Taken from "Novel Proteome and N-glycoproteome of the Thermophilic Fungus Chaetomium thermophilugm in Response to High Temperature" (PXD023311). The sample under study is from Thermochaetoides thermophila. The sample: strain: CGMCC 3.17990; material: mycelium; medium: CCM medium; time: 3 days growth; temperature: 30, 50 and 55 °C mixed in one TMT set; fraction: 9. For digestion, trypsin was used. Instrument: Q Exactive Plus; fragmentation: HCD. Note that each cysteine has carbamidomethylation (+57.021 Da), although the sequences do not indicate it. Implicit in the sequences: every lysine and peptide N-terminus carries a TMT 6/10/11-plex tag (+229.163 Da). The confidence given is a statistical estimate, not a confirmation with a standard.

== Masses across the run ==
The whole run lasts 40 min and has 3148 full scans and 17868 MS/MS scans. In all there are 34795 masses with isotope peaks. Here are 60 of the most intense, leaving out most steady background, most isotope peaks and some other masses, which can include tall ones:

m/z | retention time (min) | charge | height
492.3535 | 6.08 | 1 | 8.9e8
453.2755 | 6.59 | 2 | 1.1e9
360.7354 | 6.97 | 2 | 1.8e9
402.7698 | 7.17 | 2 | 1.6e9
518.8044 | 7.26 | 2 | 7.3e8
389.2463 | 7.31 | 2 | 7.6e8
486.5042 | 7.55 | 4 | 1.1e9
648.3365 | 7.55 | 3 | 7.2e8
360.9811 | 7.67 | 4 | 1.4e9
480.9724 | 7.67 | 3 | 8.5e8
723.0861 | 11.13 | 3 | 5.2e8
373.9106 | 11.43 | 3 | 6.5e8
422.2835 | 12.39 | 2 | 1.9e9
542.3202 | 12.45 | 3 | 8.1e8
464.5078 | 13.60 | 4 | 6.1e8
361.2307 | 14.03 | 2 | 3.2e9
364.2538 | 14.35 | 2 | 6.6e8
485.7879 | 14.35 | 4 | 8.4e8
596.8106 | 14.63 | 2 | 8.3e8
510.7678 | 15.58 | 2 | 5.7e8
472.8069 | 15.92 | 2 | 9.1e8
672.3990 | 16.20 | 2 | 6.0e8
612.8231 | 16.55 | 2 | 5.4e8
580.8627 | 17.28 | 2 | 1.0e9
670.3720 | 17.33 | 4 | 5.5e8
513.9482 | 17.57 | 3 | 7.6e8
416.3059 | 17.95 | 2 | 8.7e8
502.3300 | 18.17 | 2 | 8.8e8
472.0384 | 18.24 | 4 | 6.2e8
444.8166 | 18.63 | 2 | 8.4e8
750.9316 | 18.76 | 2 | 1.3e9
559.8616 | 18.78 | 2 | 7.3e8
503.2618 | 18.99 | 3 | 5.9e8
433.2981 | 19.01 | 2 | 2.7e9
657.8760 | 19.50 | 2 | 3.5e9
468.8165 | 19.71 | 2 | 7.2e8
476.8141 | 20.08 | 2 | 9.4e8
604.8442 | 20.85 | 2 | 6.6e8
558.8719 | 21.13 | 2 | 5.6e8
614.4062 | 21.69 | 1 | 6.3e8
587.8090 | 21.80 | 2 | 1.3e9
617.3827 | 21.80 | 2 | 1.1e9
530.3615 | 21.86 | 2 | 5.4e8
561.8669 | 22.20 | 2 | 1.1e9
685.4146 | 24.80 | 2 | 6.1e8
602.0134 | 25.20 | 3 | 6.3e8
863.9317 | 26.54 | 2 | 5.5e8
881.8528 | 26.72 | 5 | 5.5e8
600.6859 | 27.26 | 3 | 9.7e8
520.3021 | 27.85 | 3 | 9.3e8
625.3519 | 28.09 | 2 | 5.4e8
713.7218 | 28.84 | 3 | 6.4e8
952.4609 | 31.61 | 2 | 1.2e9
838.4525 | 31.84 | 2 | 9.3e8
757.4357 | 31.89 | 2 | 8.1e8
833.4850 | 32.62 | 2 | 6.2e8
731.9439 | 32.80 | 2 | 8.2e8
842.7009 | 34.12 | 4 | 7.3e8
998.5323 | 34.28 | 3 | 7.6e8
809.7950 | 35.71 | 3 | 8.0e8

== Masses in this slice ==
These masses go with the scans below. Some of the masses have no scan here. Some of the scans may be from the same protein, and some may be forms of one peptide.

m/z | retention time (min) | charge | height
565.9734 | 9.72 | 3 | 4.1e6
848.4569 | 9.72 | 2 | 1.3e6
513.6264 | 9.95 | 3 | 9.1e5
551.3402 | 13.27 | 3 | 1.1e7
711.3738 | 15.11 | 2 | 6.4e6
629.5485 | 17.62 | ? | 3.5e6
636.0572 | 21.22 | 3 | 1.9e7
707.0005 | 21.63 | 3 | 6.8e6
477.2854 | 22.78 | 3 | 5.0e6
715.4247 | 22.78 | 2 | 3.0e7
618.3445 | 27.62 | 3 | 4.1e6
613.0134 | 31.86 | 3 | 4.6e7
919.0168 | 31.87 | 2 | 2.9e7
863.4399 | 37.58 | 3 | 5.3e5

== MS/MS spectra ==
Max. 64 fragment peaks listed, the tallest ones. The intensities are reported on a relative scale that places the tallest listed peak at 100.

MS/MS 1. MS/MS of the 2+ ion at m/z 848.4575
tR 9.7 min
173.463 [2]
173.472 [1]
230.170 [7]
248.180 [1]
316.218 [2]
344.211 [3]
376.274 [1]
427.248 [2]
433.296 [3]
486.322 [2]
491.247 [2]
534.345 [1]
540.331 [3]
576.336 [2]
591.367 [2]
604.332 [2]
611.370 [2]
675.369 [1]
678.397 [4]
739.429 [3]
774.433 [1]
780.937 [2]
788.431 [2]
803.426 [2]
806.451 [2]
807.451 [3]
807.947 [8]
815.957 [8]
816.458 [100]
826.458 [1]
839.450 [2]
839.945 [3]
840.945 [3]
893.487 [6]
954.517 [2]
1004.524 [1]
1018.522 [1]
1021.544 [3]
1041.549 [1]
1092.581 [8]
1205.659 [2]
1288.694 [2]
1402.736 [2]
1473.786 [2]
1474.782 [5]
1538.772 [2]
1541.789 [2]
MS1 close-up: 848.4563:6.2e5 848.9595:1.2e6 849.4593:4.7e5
Ranked matches:
#1 NM(ox)IAQSQSGTGK - very strong, 99%
From: RNA helicase (CTHT_0052410, G0SDN5, Chaetomium thermophilum)
Labelled peaks: {"230.170": "cleaved tag", "316.218": "a1", "344.211": "b1", "376.274": "y1", "427.248": "b2-CH4SO", "433.296": "y2", "491.247": "b2", "534.345": "y3", "540.331": "b3-CH4SO", "576.336": "a3", "591.367": "y4", "604.332": "b3", "611.370": "b4-CH4SO", "675.369": "b4", "678.397": "y5", "739.429": "b5-CH4SO", "803.426": "b5", "806.451": "y6", "816.458": "p-CH4SO++", "826.458": "b6-CH4SO", "839.450": "p-H2O++", "839.945": "p-NH3++", "893.487": "y7", "954.517": "b7-CH4SO", "1004.524": "y8-NH3", "1018.522": "b7", "1021.544": "y8", "1041.549": "b8-CH4SO", "1092.581": "y9", "1205.659": "y10"}

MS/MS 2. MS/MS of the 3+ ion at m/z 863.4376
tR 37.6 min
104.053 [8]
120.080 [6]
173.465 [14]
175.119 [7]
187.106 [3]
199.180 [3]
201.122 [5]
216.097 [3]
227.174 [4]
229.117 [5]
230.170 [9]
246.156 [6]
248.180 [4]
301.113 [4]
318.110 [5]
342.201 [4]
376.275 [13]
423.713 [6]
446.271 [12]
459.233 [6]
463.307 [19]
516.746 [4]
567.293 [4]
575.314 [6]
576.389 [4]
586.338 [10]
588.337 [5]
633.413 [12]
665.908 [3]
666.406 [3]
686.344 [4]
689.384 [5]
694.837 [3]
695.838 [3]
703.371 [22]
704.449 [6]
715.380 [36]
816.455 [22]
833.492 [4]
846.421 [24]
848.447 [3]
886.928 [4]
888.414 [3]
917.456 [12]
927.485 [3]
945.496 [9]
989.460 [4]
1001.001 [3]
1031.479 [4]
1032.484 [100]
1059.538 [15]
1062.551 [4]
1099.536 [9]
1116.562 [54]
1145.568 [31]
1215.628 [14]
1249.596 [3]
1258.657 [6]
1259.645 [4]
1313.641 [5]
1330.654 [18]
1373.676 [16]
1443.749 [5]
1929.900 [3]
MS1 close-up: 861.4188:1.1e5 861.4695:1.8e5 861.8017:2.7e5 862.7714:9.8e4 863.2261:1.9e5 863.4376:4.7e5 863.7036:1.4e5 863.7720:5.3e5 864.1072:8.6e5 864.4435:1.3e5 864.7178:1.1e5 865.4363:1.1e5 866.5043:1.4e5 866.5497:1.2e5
Ranked matches:
#1 LQDEMADLLDVGNEIQESLAR - very strong, 99%
From: Uncharacterized protein (CTHT_0019800, G0S362, Chaetomium thermophilum)
Labelled peaks: {"104.053": "M immonium", "175.119": "y1", "199.180": "int LL-CO", "201.122": "int SL", "227.174": "int LL", "229.117": "int DL", "230.170": "cleaved tag", "246.156": "y2", "301.113": "int GNE", "318.110": "int MAD", "342.201": "int DLL", "446.271": "y4", "575.314": "y5", "586.338": "b3", "686.344": "y6-NH3", "703.371": "y6", "715.380": "b4", "816.455": "y7", "846.421": "b5", "917.456": "b6", "927.485": "y8-H2O", "945.496": "y8", "1032.484": "b7", "1059.538": "y9", "1099.536": "y10-NH3", "1116.562": "y10", "1145.568": "b8", "1215.628": "y11", "1258.657": "b9", "1313.641": "y12-NH3", "1330.654": "y12", "1373.676": "b10", "1443.749": "y13"}

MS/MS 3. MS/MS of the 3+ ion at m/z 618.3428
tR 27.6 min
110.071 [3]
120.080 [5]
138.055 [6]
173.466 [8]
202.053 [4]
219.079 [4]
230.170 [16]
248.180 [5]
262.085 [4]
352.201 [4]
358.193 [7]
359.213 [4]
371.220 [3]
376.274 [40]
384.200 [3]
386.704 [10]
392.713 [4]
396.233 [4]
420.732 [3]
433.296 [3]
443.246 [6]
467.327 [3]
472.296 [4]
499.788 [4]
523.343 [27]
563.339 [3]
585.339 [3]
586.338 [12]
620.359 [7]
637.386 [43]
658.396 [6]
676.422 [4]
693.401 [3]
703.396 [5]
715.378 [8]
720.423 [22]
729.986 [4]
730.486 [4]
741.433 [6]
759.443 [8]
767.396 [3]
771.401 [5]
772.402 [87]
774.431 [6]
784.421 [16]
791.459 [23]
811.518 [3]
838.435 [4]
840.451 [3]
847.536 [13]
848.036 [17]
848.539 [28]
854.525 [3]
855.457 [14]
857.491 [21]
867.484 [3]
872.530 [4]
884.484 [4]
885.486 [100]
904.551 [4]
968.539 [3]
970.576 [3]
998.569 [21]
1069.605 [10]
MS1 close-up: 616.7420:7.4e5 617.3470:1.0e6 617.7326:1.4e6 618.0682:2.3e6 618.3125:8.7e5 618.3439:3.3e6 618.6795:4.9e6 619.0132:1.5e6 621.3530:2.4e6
Ranked matches:
#1 ELNEGLLAM(ox)NFK - very strong, 99%
From: RNA helicase (CTHT_0052410, G0SDN5, Chaetomium thermophilum)
Labelled peaks: {"120.080": "F immonium", "219.079": "int AM(ox)", "230.170": "cleaved tag", "262.085": "int M(ox)N", "359.213": "b1", "376.274": "y1", "384.200": "y4-NH3++", "392.713": "y4++", "472.296": "b2", "523.343": "y2", "586.338": "b3", "620.359": "y3-NH3", "637.386": "y3", "715.378": "b4", "720.423": "y4-CH4SO", "767.396": "y4-NH3", "772.402": "b5", "784.421": "y4", "791.459": "y5-CH4SO", "838.435": "y5-NH3", "855.457": "y5", "857.491": "a6", "885.486": "b6", "968.539": "y6", "970.576": "a7", "998.569": "b7", "1069.605": "b8"}

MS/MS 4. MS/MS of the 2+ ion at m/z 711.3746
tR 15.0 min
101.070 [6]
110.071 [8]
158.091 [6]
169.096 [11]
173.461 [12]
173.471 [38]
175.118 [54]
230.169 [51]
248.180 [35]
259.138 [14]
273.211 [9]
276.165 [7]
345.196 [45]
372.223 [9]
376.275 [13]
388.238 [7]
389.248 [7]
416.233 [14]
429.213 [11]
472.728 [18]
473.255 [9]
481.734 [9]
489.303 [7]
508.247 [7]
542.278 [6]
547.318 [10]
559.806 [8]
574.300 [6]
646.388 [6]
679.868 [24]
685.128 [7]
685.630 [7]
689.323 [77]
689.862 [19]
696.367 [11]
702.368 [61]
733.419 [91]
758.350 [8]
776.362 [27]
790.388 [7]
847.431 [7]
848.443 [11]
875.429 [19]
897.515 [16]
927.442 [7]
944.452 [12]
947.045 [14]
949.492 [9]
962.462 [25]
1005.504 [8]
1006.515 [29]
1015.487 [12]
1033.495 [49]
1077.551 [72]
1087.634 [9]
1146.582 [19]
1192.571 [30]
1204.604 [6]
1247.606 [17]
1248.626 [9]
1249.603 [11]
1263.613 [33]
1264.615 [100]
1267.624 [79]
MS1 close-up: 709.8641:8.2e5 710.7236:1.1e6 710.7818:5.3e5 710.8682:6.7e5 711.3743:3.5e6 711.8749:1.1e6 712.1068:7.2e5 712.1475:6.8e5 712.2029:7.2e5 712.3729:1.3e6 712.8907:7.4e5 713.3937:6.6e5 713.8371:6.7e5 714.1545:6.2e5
Ranked matches:
#1 DAGTDSVSALTR - very strong, 99%
From: Zinc finger domain-containing protein (CTHT_0050240, G0SBH0, Chaetomium thermophilum)
Labelled peaks: {"158.091": "y1-NH3", "175.118": "y1", "230.169": "cleaved tag", "259.138": "y2-NH3", "276.165": "y2", "345.196": "b1", "372.223": "y3-NH3", "388.238": "a2", "389.248": "y3", "416.233": "b2", "473.255": "b3", "547.318": "y5", "574.300": "b4", "646.388": "y6", "689.323": "b5", "702.368": "p-H2O++", "733.419": "y7", "758.350": "b6-H2O", "776.362": "b6", "847.431": "a7", "848.443": "y8", "875.429": "b7", "944.452": "b8-H2O", "949.492": "y9", "962.462": "b8", "1005.504": "a9", "1006.515": "y10", "1015.487": "b9-H2O", "1033.495": "b9", "1077.551": "y11", "1146.582": "b10"}

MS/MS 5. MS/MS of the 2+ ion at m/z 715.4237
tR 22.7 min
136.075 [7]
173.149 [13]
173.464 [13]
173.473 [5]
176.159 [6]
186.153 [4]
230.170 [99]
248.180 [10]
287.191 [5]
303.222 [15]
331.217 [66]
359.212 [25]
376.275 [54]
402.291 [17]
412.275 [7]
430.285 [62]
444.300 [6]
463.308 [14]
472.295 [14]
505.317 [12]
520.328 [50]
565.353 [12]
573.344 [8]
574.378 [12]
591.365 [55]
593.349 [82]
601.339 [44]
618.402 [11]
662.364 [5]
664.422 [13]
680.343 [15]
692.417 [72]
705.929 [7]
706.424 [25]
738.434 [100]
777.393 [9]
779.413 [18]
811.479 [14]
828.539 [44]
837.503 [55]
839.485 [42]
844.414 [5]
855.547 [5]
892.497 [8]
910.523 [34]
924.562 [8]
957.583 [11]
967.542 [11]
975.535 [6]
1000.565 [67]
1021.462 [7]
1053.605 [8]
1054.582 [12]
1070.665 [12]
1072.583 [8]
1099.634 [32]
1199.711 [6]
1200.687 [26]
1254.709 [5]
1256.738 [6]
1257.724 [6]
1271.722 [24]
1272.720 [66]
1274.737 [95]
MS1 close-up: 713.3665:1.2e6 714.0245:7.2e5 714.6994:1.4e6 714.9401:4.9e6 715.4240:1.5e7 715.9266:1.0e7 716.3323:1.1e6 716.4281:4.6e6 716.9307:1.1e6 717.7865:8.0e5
Ranked matches:
#1 TVYVFAGSK - very strong, 99%
From: Alanine--tRNA ligase (ALA1, G0SF58, Chaetomium thermophilum)
Labelled peaks: {"136.075": "Y immonium", "230.170": "cleaved tag", "303.222": "a1", "331.217": "b1", "376.275": "y1", "402.291": "a2", "412.275": "b2-H2O", "430.285": "b2", "463.308": "y2", "520.328": "y3", "565.353": "a3", "591.365": "y4", "593.349": "b3", "664.422": "a4", "692.417": "b4", "706.424": "p-H2O++", "738.434": "y5", "837.503": "y6", "839.485": "b5", "910.523": "b6", "967.542": "b7", "1000.565": "y7", "1054.582": "b8", "1099.634": "y8"}
Likely co-fragmented peptide: EIEPIIEK/2 at m/z 714.94, with b2 472.295, y2 505.317, b3 601.339, y3 618.402, b5 811.479, y5 828.539, b6 924.562, y6 957.583, b7 1053.605, y7 1070.665

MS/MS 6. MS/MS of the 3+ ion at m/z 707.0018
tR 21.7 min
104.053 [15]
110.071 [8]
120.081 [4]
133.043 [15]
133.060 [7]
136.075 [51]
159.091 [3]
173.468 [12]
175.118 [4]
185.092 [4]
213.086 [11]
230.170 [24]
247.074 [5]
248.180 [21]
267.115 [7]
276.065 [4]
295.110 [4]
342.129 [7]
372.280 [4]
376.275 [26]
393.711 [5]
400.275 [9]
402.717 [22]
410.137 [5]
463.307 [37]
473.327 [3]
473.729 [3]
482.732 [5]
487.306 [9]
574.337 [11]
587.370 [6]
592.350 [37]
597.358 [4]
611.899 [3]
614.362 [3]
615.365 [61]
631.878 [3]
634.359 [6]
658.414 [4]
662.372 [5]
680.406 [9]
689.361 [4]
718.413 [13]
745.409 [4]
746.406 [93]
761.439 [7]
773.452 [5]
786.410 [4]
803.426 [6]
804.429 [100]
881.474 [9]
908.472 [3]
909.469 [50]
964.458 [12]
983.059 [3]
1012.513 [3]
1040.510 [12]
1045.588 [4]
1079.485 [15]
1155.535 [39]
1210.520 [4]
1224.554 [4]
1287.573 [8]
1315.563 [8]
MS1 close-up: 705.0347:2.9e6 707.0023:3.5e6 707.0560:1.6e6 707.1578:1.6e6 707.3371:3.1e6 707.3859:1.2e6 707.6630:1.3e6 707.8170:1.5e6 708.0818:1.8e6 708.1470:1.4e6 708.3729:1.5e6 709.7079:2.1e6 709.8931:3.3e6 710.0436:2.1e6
Ranked matches:
#1 GISQMYMDCPDESK - very strong, 99%
From: RNA helicase (CTHT_0052410, G0SDN5, Chaetomium thermophilum)
Labelled peaks: {"104.053": "M immonium", "133.043": "C(cam) immonium", "136.075": "Y immonium", "185.092": "int PD-CO", "213.086": "int PD", "230.170": "cleaved tag", "247.074": "int MD", "267.115": "int MY-CO", "276.065": "int DC", "295.110": "int MY", "342.129": "int PDE", "372.280": "a2", "376.275": "y1", "393.711": "y5-H2O++", "400.275": "b2", "402.717": "y5++", "410.137": "int YMD", "463.307": "y2", "473.729": "y6-H2O++", "482.732": "y6++", "487.306": "b3", "574.337": "y3-H2O", "587.370": "a4", "592.350": "y3", "597.358": "b4-H2O", "615.365": "b4", "689.361": "y4-H2O", "718.413": "a5", "746.406": "b5", "786.410": "y5-H2O", "804.429": "y5", "881.474": "a6", "909.469": "b6", "964.458": "y6", "1012.513": "a7", "1040.510": "b7", "1079.485": "y7", "1155.535": "b8", "1210.520": "y8", "1287.573": "a9", "1315.563": "b9"}

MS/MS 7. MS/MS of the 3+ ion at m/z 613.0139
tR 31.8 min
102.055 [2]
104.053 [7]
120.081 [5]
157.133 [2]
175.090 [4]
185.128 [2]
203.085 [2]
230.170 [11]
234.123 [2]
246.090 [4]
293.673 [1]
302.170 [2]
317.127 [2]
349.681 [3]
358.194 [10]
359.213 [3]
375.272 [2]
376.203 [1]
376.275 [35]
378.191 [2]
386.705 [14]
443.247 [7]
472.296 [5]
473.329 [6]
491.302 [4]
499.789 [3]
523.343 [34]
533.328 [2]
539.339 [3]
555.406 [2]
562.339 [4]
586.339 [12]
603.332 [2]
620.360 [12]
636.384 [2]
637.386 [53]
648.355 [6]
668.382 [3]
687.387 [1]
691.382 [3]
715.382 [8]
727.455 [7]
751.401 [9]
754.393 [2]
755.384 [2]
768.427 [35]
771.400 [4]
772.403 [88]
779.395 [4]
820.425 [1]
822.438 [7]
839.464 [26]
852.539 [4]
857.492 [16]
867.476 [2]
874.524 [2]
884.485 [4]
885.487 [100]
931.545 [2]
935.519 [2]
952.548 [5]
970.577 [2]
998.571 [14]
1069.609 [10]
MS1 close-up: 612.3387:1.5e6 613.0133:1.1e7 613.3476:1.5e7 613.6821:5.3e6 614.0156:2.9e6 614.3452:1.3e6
Compared with scan 3, the neutral mass is about 15.99 Da lighter. Shared peaks include scan 3's b4, b5, b6, b7, b8, y1, y2 and y3. Shifted by that mass: that scan's y4 to 768.427, y5 to 839.464, y6 to 952.548.
Ranked matches:
#1 ELNEGLLAMNFK - very strong, 99%
From: RNA helicase (CTHT_0052410, G0SDN5, Chaetomium thermophilum)
Labelled peaks: {"102.055": "E immonium", "104.053": "M immonium", "120.081": "F immonium", "157.133": "int LA-CO", "175.090": "int AM-CO", "185.128": "int LA", "203.085": "int AM", "230.170": "cleaved tag", "246.090": "int MN", "317.127": "int AMN", "359.213": "b1", "376.203": "y4-NH3++", "376.275": "y1", "472.296": "b2", "523.343": "y2", "586.339": "b3", "620.360": "y3-NH3", "637.386": "y3", "687.387": "a4", "715.382": "b4", "751.401": "y4-NH3", "754.393": "b5-H2O", "755.384": "b5-NH3", "768.427": "y4", "772.403": "b5", "822.438": "y5-NH3", "839.464": "y5", "857.492": "a6", "867.476": "b6-H2O", "885.487": "b6", "935.519": "y6-NH3", "952.548": "y6", "970.577": "a7", "998.571": "b7", "1069.609": "b8"}

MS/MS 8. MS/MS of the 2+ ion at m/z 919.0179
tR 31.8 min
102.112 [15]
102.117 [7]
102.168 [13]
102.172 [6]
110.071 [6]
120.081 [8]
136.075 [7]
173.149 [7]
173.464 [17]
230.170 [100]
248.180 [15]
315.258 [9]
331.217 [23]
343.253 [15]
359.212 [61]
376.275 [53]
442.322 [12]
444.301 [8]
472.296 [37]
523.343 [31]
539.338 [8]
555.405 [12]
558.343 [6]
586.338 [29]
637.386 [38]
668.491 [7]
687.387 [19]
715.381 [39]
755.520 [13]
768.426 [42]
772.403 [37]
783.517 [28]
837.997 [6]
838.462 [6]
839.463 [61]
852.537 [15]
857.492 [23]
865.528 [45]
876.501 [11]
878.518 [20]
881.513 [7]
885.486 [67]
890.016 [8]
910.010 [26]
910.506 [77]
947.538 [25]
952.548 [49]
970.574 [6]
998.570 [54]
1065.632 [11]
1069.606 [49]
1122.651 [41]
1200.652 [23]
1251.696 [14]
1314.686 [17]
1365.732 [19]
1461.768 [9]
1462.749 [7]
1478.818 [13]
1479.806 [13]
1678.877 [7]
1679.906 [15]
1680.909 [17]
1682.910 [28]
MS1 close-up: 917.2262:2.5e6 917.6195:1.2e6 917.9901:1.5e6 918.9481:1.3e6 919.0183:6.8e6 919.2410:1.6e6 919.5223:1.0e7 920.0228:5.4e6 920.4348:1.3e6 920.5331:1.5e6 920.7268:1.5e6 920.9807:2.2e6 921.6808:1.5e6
The same neutral mass as scan 7, at another charge and at about the same time. Recurring here: that scan's b7, b8, y1, y2, y3, y4, y5 and y6.
Ranked matches:
#1 ELNEGLLAMNFK - very strong, 99%
From: RNA helicase (CTHT_0052410, G0SDN5, Chaetomium thermophilum)
Labelled peaks: {"120.081": "F immonium", "230.170": "cleaved tag", "331.217": "a1", "359.212": "b1", "376.275": "y1", "444.301": "a2", "472.296": "b2", "523.343": "y2", "558.343": "a3", "586.338": "b3", "637.386": "y3", "687.387": "a4", "715.381": "b4", "768.426": "y4", "772.403": "b5", "839.463": "y5", "857.492": "a6", "885.486": "b6", "910.010": "p-H2O++", "910.506": "p-NH3++", "952.548": "y6", "970.574": "a7", "998.570": "b7", "1065.632": "y7", "1069.606": "b8", "1122.651": "y8", "1200.652": "b9", "1251.696": "y9", "1314.686": "b10", "1365.732": "y10", "1461.768": "b11", "1478.818": "y11"}

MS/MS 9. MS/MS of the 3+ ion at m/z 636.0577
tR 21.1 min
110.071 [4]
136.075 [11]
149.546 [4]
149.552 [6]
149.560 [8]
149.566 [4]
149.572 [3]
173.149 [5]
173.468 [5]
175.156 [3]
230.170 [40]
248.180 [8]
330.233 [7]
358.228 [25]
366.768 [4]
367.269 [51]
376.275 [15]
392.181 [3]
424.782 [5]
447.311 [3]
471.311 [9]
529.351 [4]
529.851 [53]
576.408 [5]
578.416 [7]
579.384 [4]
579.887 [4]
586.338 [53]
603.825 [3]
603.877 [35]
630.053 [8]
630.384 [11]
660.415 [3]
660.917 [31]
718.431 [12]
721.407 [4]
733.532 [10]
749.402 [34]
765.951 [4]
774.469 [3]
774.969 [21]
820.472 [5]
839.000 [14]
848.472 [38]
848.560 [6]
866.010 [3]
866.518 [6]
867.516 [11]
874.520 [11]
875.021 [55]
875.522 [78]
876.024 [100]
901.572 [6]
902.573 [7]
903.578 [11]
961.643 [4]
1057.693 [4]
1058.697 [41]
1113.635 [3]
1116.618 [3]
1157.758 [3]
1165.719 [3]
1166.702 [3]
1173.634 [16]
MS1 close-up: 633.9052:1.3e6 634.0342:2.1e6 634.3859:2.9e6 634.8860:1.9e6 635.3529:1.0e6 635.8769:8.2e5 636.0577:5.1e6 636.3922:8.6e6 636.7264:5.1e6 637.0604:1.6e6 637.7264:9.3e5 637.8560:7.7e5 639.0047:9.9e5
Ranked matches:
#1 QLDYVPLDKK - very strong, 99%
From: Eukaryotic translation initiation factor 3 subunit B (PRT1, G0RXS6, Chaetomium thermophilum)
Labelled peaks: {"136.075": "Y immonium", "230.170": "cleaved tag", "330.233": "a1", "358.228": "b1", "367.269": "y2++", "376.275": "y1", "392.181": "int LDY", "424.782": "y3++", "471.311": "b2", "529.851": "y5++", "579.384": "y6++", "579.887": "y6++ isotope", "586.338": "b3", "630.053": "p-H2O+++", "630.384": "p-NH3+++", "660.917": "y7++", "718.431": "y8++", "721.407": "a4", "733.532": "y2", "749.402": "b4", "765.951": "b9++", "774.969": "y9++", "820.472": "a5", "848.472": "b5", "848.560": "y3", "961.643": "y4", "1058.697": "y5", "1157.758": "y6", "1173.634": "b8"}

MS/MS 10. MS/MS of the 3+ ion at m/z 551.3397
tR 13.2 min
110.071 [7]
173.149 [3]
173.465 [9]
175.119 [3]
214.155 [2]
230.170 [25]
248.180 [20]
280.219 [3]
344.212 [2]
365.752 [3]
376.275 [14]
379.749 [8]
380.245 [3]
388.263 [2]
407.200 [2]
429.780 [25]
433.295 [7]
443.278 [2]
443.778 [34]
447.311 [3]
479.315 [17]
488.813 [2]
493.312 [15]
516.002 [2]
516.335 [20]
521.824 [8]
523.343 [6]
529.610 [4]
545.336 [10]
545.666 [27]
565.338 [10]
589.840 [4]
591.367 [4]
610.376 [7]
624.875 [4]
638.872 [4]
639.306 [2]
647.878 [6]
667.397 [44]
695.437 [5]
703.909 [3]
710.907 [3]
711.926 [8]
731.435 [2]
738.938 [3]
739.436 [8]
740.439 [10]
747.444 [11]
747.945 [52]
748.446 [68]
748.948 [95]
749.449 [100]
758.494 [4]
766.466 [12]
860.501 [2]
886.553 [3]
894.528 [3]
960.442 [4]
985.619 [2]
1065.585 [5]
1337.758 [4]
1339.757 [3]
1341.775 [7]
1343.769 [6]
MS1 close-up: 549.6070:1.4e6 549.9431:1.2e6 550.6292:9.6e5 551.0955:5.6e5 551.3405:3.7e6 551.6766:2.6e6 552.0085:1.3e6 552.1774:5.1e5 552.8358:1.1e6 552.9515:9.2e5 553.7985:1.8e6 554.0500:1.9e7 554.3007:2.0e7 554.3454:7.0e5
Ranked matches:
#1 KGNQVGSFK - very strong, 99%
From: Eukaryotic translation initiation factor 3 subunit B (PRT1, G0RXS6, Chaetomium thermophilum)
Labelled peaks: {"230.170": "cleaved tag", "376.275": "y1", "379.749": "b3++", "443.778": "b4++", "493.312": "b5++", "521.824": "b6++", "523.343": "y2", "545.336": "p-H2O+++", "545.666": "p-NH3+++", "565.338": "b7++", "610.376": "y3", "638.872": "b8++", "667.397": "y4", "758.494": "b3", "766.466": "y5", "886.553": "b4", "894.528": "y6", "985.619": "b5", "1065.585": "y8"}

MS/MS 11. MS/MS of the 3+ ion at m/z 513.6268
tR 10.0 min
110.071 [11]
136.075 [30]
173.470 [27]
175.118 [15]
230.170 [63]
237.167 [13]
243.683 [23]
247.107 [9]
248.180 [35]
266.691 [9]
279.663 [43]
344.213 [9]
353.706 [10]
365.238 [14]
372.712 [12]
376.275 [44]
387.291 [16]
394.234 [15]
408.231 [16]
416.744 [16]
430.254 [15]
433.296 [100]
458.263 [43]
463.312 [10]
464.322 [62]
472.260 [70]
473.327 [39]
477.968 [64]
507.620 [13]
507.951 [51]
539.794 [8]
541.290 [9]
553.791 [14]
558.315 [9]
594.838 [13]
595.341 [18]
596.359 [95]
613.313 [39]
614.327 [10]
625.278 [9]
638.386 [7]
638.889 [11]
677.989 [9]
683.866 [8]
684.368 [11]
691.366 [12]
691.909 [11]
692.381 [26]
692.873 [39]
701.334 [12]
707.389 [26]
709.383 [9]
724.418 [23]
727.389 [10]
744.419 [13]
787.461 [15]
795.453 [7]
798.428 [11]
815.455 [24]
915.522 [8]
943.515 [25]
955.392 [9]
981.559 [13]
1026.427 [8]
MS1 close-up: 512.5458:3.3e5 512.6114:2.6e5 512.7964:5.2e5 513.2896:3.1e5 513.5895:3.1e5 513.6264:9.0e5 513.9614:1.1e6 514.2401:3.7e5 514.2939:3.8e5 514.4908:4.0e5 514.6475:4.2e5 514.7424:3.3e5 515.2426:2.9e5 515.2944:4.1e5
Ranked matches:
#1 RGDVSAQYGK - very strong, 99%
From: Phosphatase-like protein (CTHT_0013410, G0S1F5, Chaetomium thermophilum)
Labelled peaks: {"136.075": "Y immonium", "230.170": "cleaved tag", "279.663": "b3++", "372.712": "b5++", "376.275": "y1", "408.231": "b6++", "433.296": "y2", "472.260": "b7++", "507.620": "p-H2O+++", "507.951": "p-NH3+++", "539.794": "y8-H2O++", "541.290": "b3-NH3", "553.791": "b8++", "558.315": "b3", "596.359": "y3", "707.389": "y4-NH3", "724.418": "y4", "727.389": "b5-NH3", "744.419": "b5", "787.461": "a6", "795.453": "y5", "798.428": "b6-NH3", "815.455": "b6", "915.522": "a7", "943.515": "b7", "981.559": "y7"}

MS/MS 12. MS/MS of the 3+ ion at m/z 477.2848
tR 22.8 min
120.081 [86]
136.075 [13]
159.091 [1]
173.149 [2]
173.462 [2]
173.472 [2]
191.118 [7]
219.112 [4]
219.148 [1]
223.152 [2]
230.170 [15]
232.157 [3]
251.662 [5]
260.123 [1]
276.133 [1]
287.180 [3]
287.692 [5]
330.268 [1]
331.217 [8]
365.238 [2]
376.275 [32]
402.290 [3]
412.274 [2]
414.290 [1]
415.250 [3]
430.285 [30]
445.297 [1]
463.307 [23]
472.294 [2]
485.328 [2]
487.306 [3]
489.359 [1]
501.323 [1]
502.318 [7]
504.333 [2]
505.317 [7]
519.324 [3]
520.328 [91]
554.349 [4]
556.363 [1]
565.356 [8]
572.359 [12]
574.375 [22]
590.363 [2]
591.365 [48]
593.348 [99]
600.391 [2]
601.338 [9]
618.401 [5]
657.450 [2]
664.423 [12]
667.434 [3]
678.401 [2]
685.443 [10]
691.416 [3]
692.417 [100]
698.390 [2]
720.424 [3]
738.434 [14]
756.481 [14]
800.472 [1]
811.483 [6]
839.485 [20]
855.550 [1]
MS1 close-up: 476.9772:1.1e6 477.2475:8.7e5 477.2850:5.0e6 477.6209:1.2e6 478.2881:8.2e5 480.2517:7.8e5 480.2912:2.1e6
Same neutral mass as scan 5, in a different charge state and at about the same time. Recurring here: scan 5's b3, b4, b5, y1, y2, y3, y4 and y5.
Ranked matches:
#1 TVYVFAGSK - very strong, 99%
From: Alanine--tRNA ligase (ALA1, G0SF58, Chaetomium thermophilum)
Labelled peaks: {"120.081": "F immonium", "136.075": "Y immonium", "191.118": "int FA-CO", "219.112": "int FA", "223.152": "y2-H2O++", "230.170": "cleaved tag", "232.157": "y2++", "251.662": "y3-H2O++", "276.133": "int FAG", "287.180": "y4-H2O++", "331.217": "b1", "376.275": "y1", "402.290": "a2", "412.274": "b2-H2O", "430.285": "b2", "445.297": "y2-H2O", "463.307": "y2", "502.318": "y3-H2O", "520.328": "y3", "565.356": "a3", "591.365": "y4", "593.348": "b3", "664.423": "a4", "692.417": "b4", "720.424": "y5-H2O", "738.434": "y5", "839.485": "b5"}

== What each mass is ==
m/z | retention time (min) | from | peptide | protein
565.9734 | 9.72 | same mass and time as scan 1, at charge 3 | NM(ox)IAQSQSGTGK | RNA helicase (G0SDN5)
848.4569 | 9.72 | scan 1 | NM(ox)IAQSQSGTGK | RNA helicase (G0SDN5)
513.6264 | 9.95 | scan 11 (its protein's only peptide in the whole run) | RGDVSAQYGK | Phosphatase-like protein (G0S1F5) (rests on one peptide)
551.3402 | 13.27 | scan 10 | KGNQVGSFK | PRT1
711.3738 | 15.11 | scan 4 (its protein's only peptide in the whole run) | DAGTDSVSALTR | Zinc finger domain-containing protein (G0SBH0) (rests on one peptide)
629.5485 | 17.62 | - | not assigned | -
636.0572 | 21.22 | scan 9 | QLDYVPLDKK | PRT1
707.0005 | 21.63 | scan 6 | GISQMYMDCPDESK | RNA helicase (G0SDN5)
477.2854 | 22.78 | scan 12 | TVYVFAGSK | ALA1
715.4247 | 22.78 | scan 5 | TVYVFAGSK | ALA1
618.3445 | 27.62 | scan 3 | ELNEGLLAM(ox)NFK | RNA helicase (G0SDN5)
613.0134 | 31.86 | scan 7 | ELNEGLLAMNFK | RNA helicase (G0SDN5)
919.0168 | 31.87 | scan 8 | ELNEGLLAMNFK | RNA helicase (G0SDN5)
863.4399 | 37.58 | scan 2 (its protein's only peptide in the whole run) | LQDEMADLLDVGNEIQESLAR | Uncharacterized protein (G0S362) (rests on one peptide)

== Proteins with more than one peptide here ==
- Scans 1, 3, 6, 7 and 8: 3 peptides of RNA helicase (CTHT_0052410, G0SDN5, Chaetomium thermophilum). These scans cover residues 182-193, 213-224 and 385-398 of its 580 residues.
- Scans 9 and 10: 2 peptides of Eukaryotic translation initiation factor 3 subunit B (PRT1, G0RXS6, Chaetomium thermophilum). These scans cover residues 109-118 and 506-514 of its 746 residues.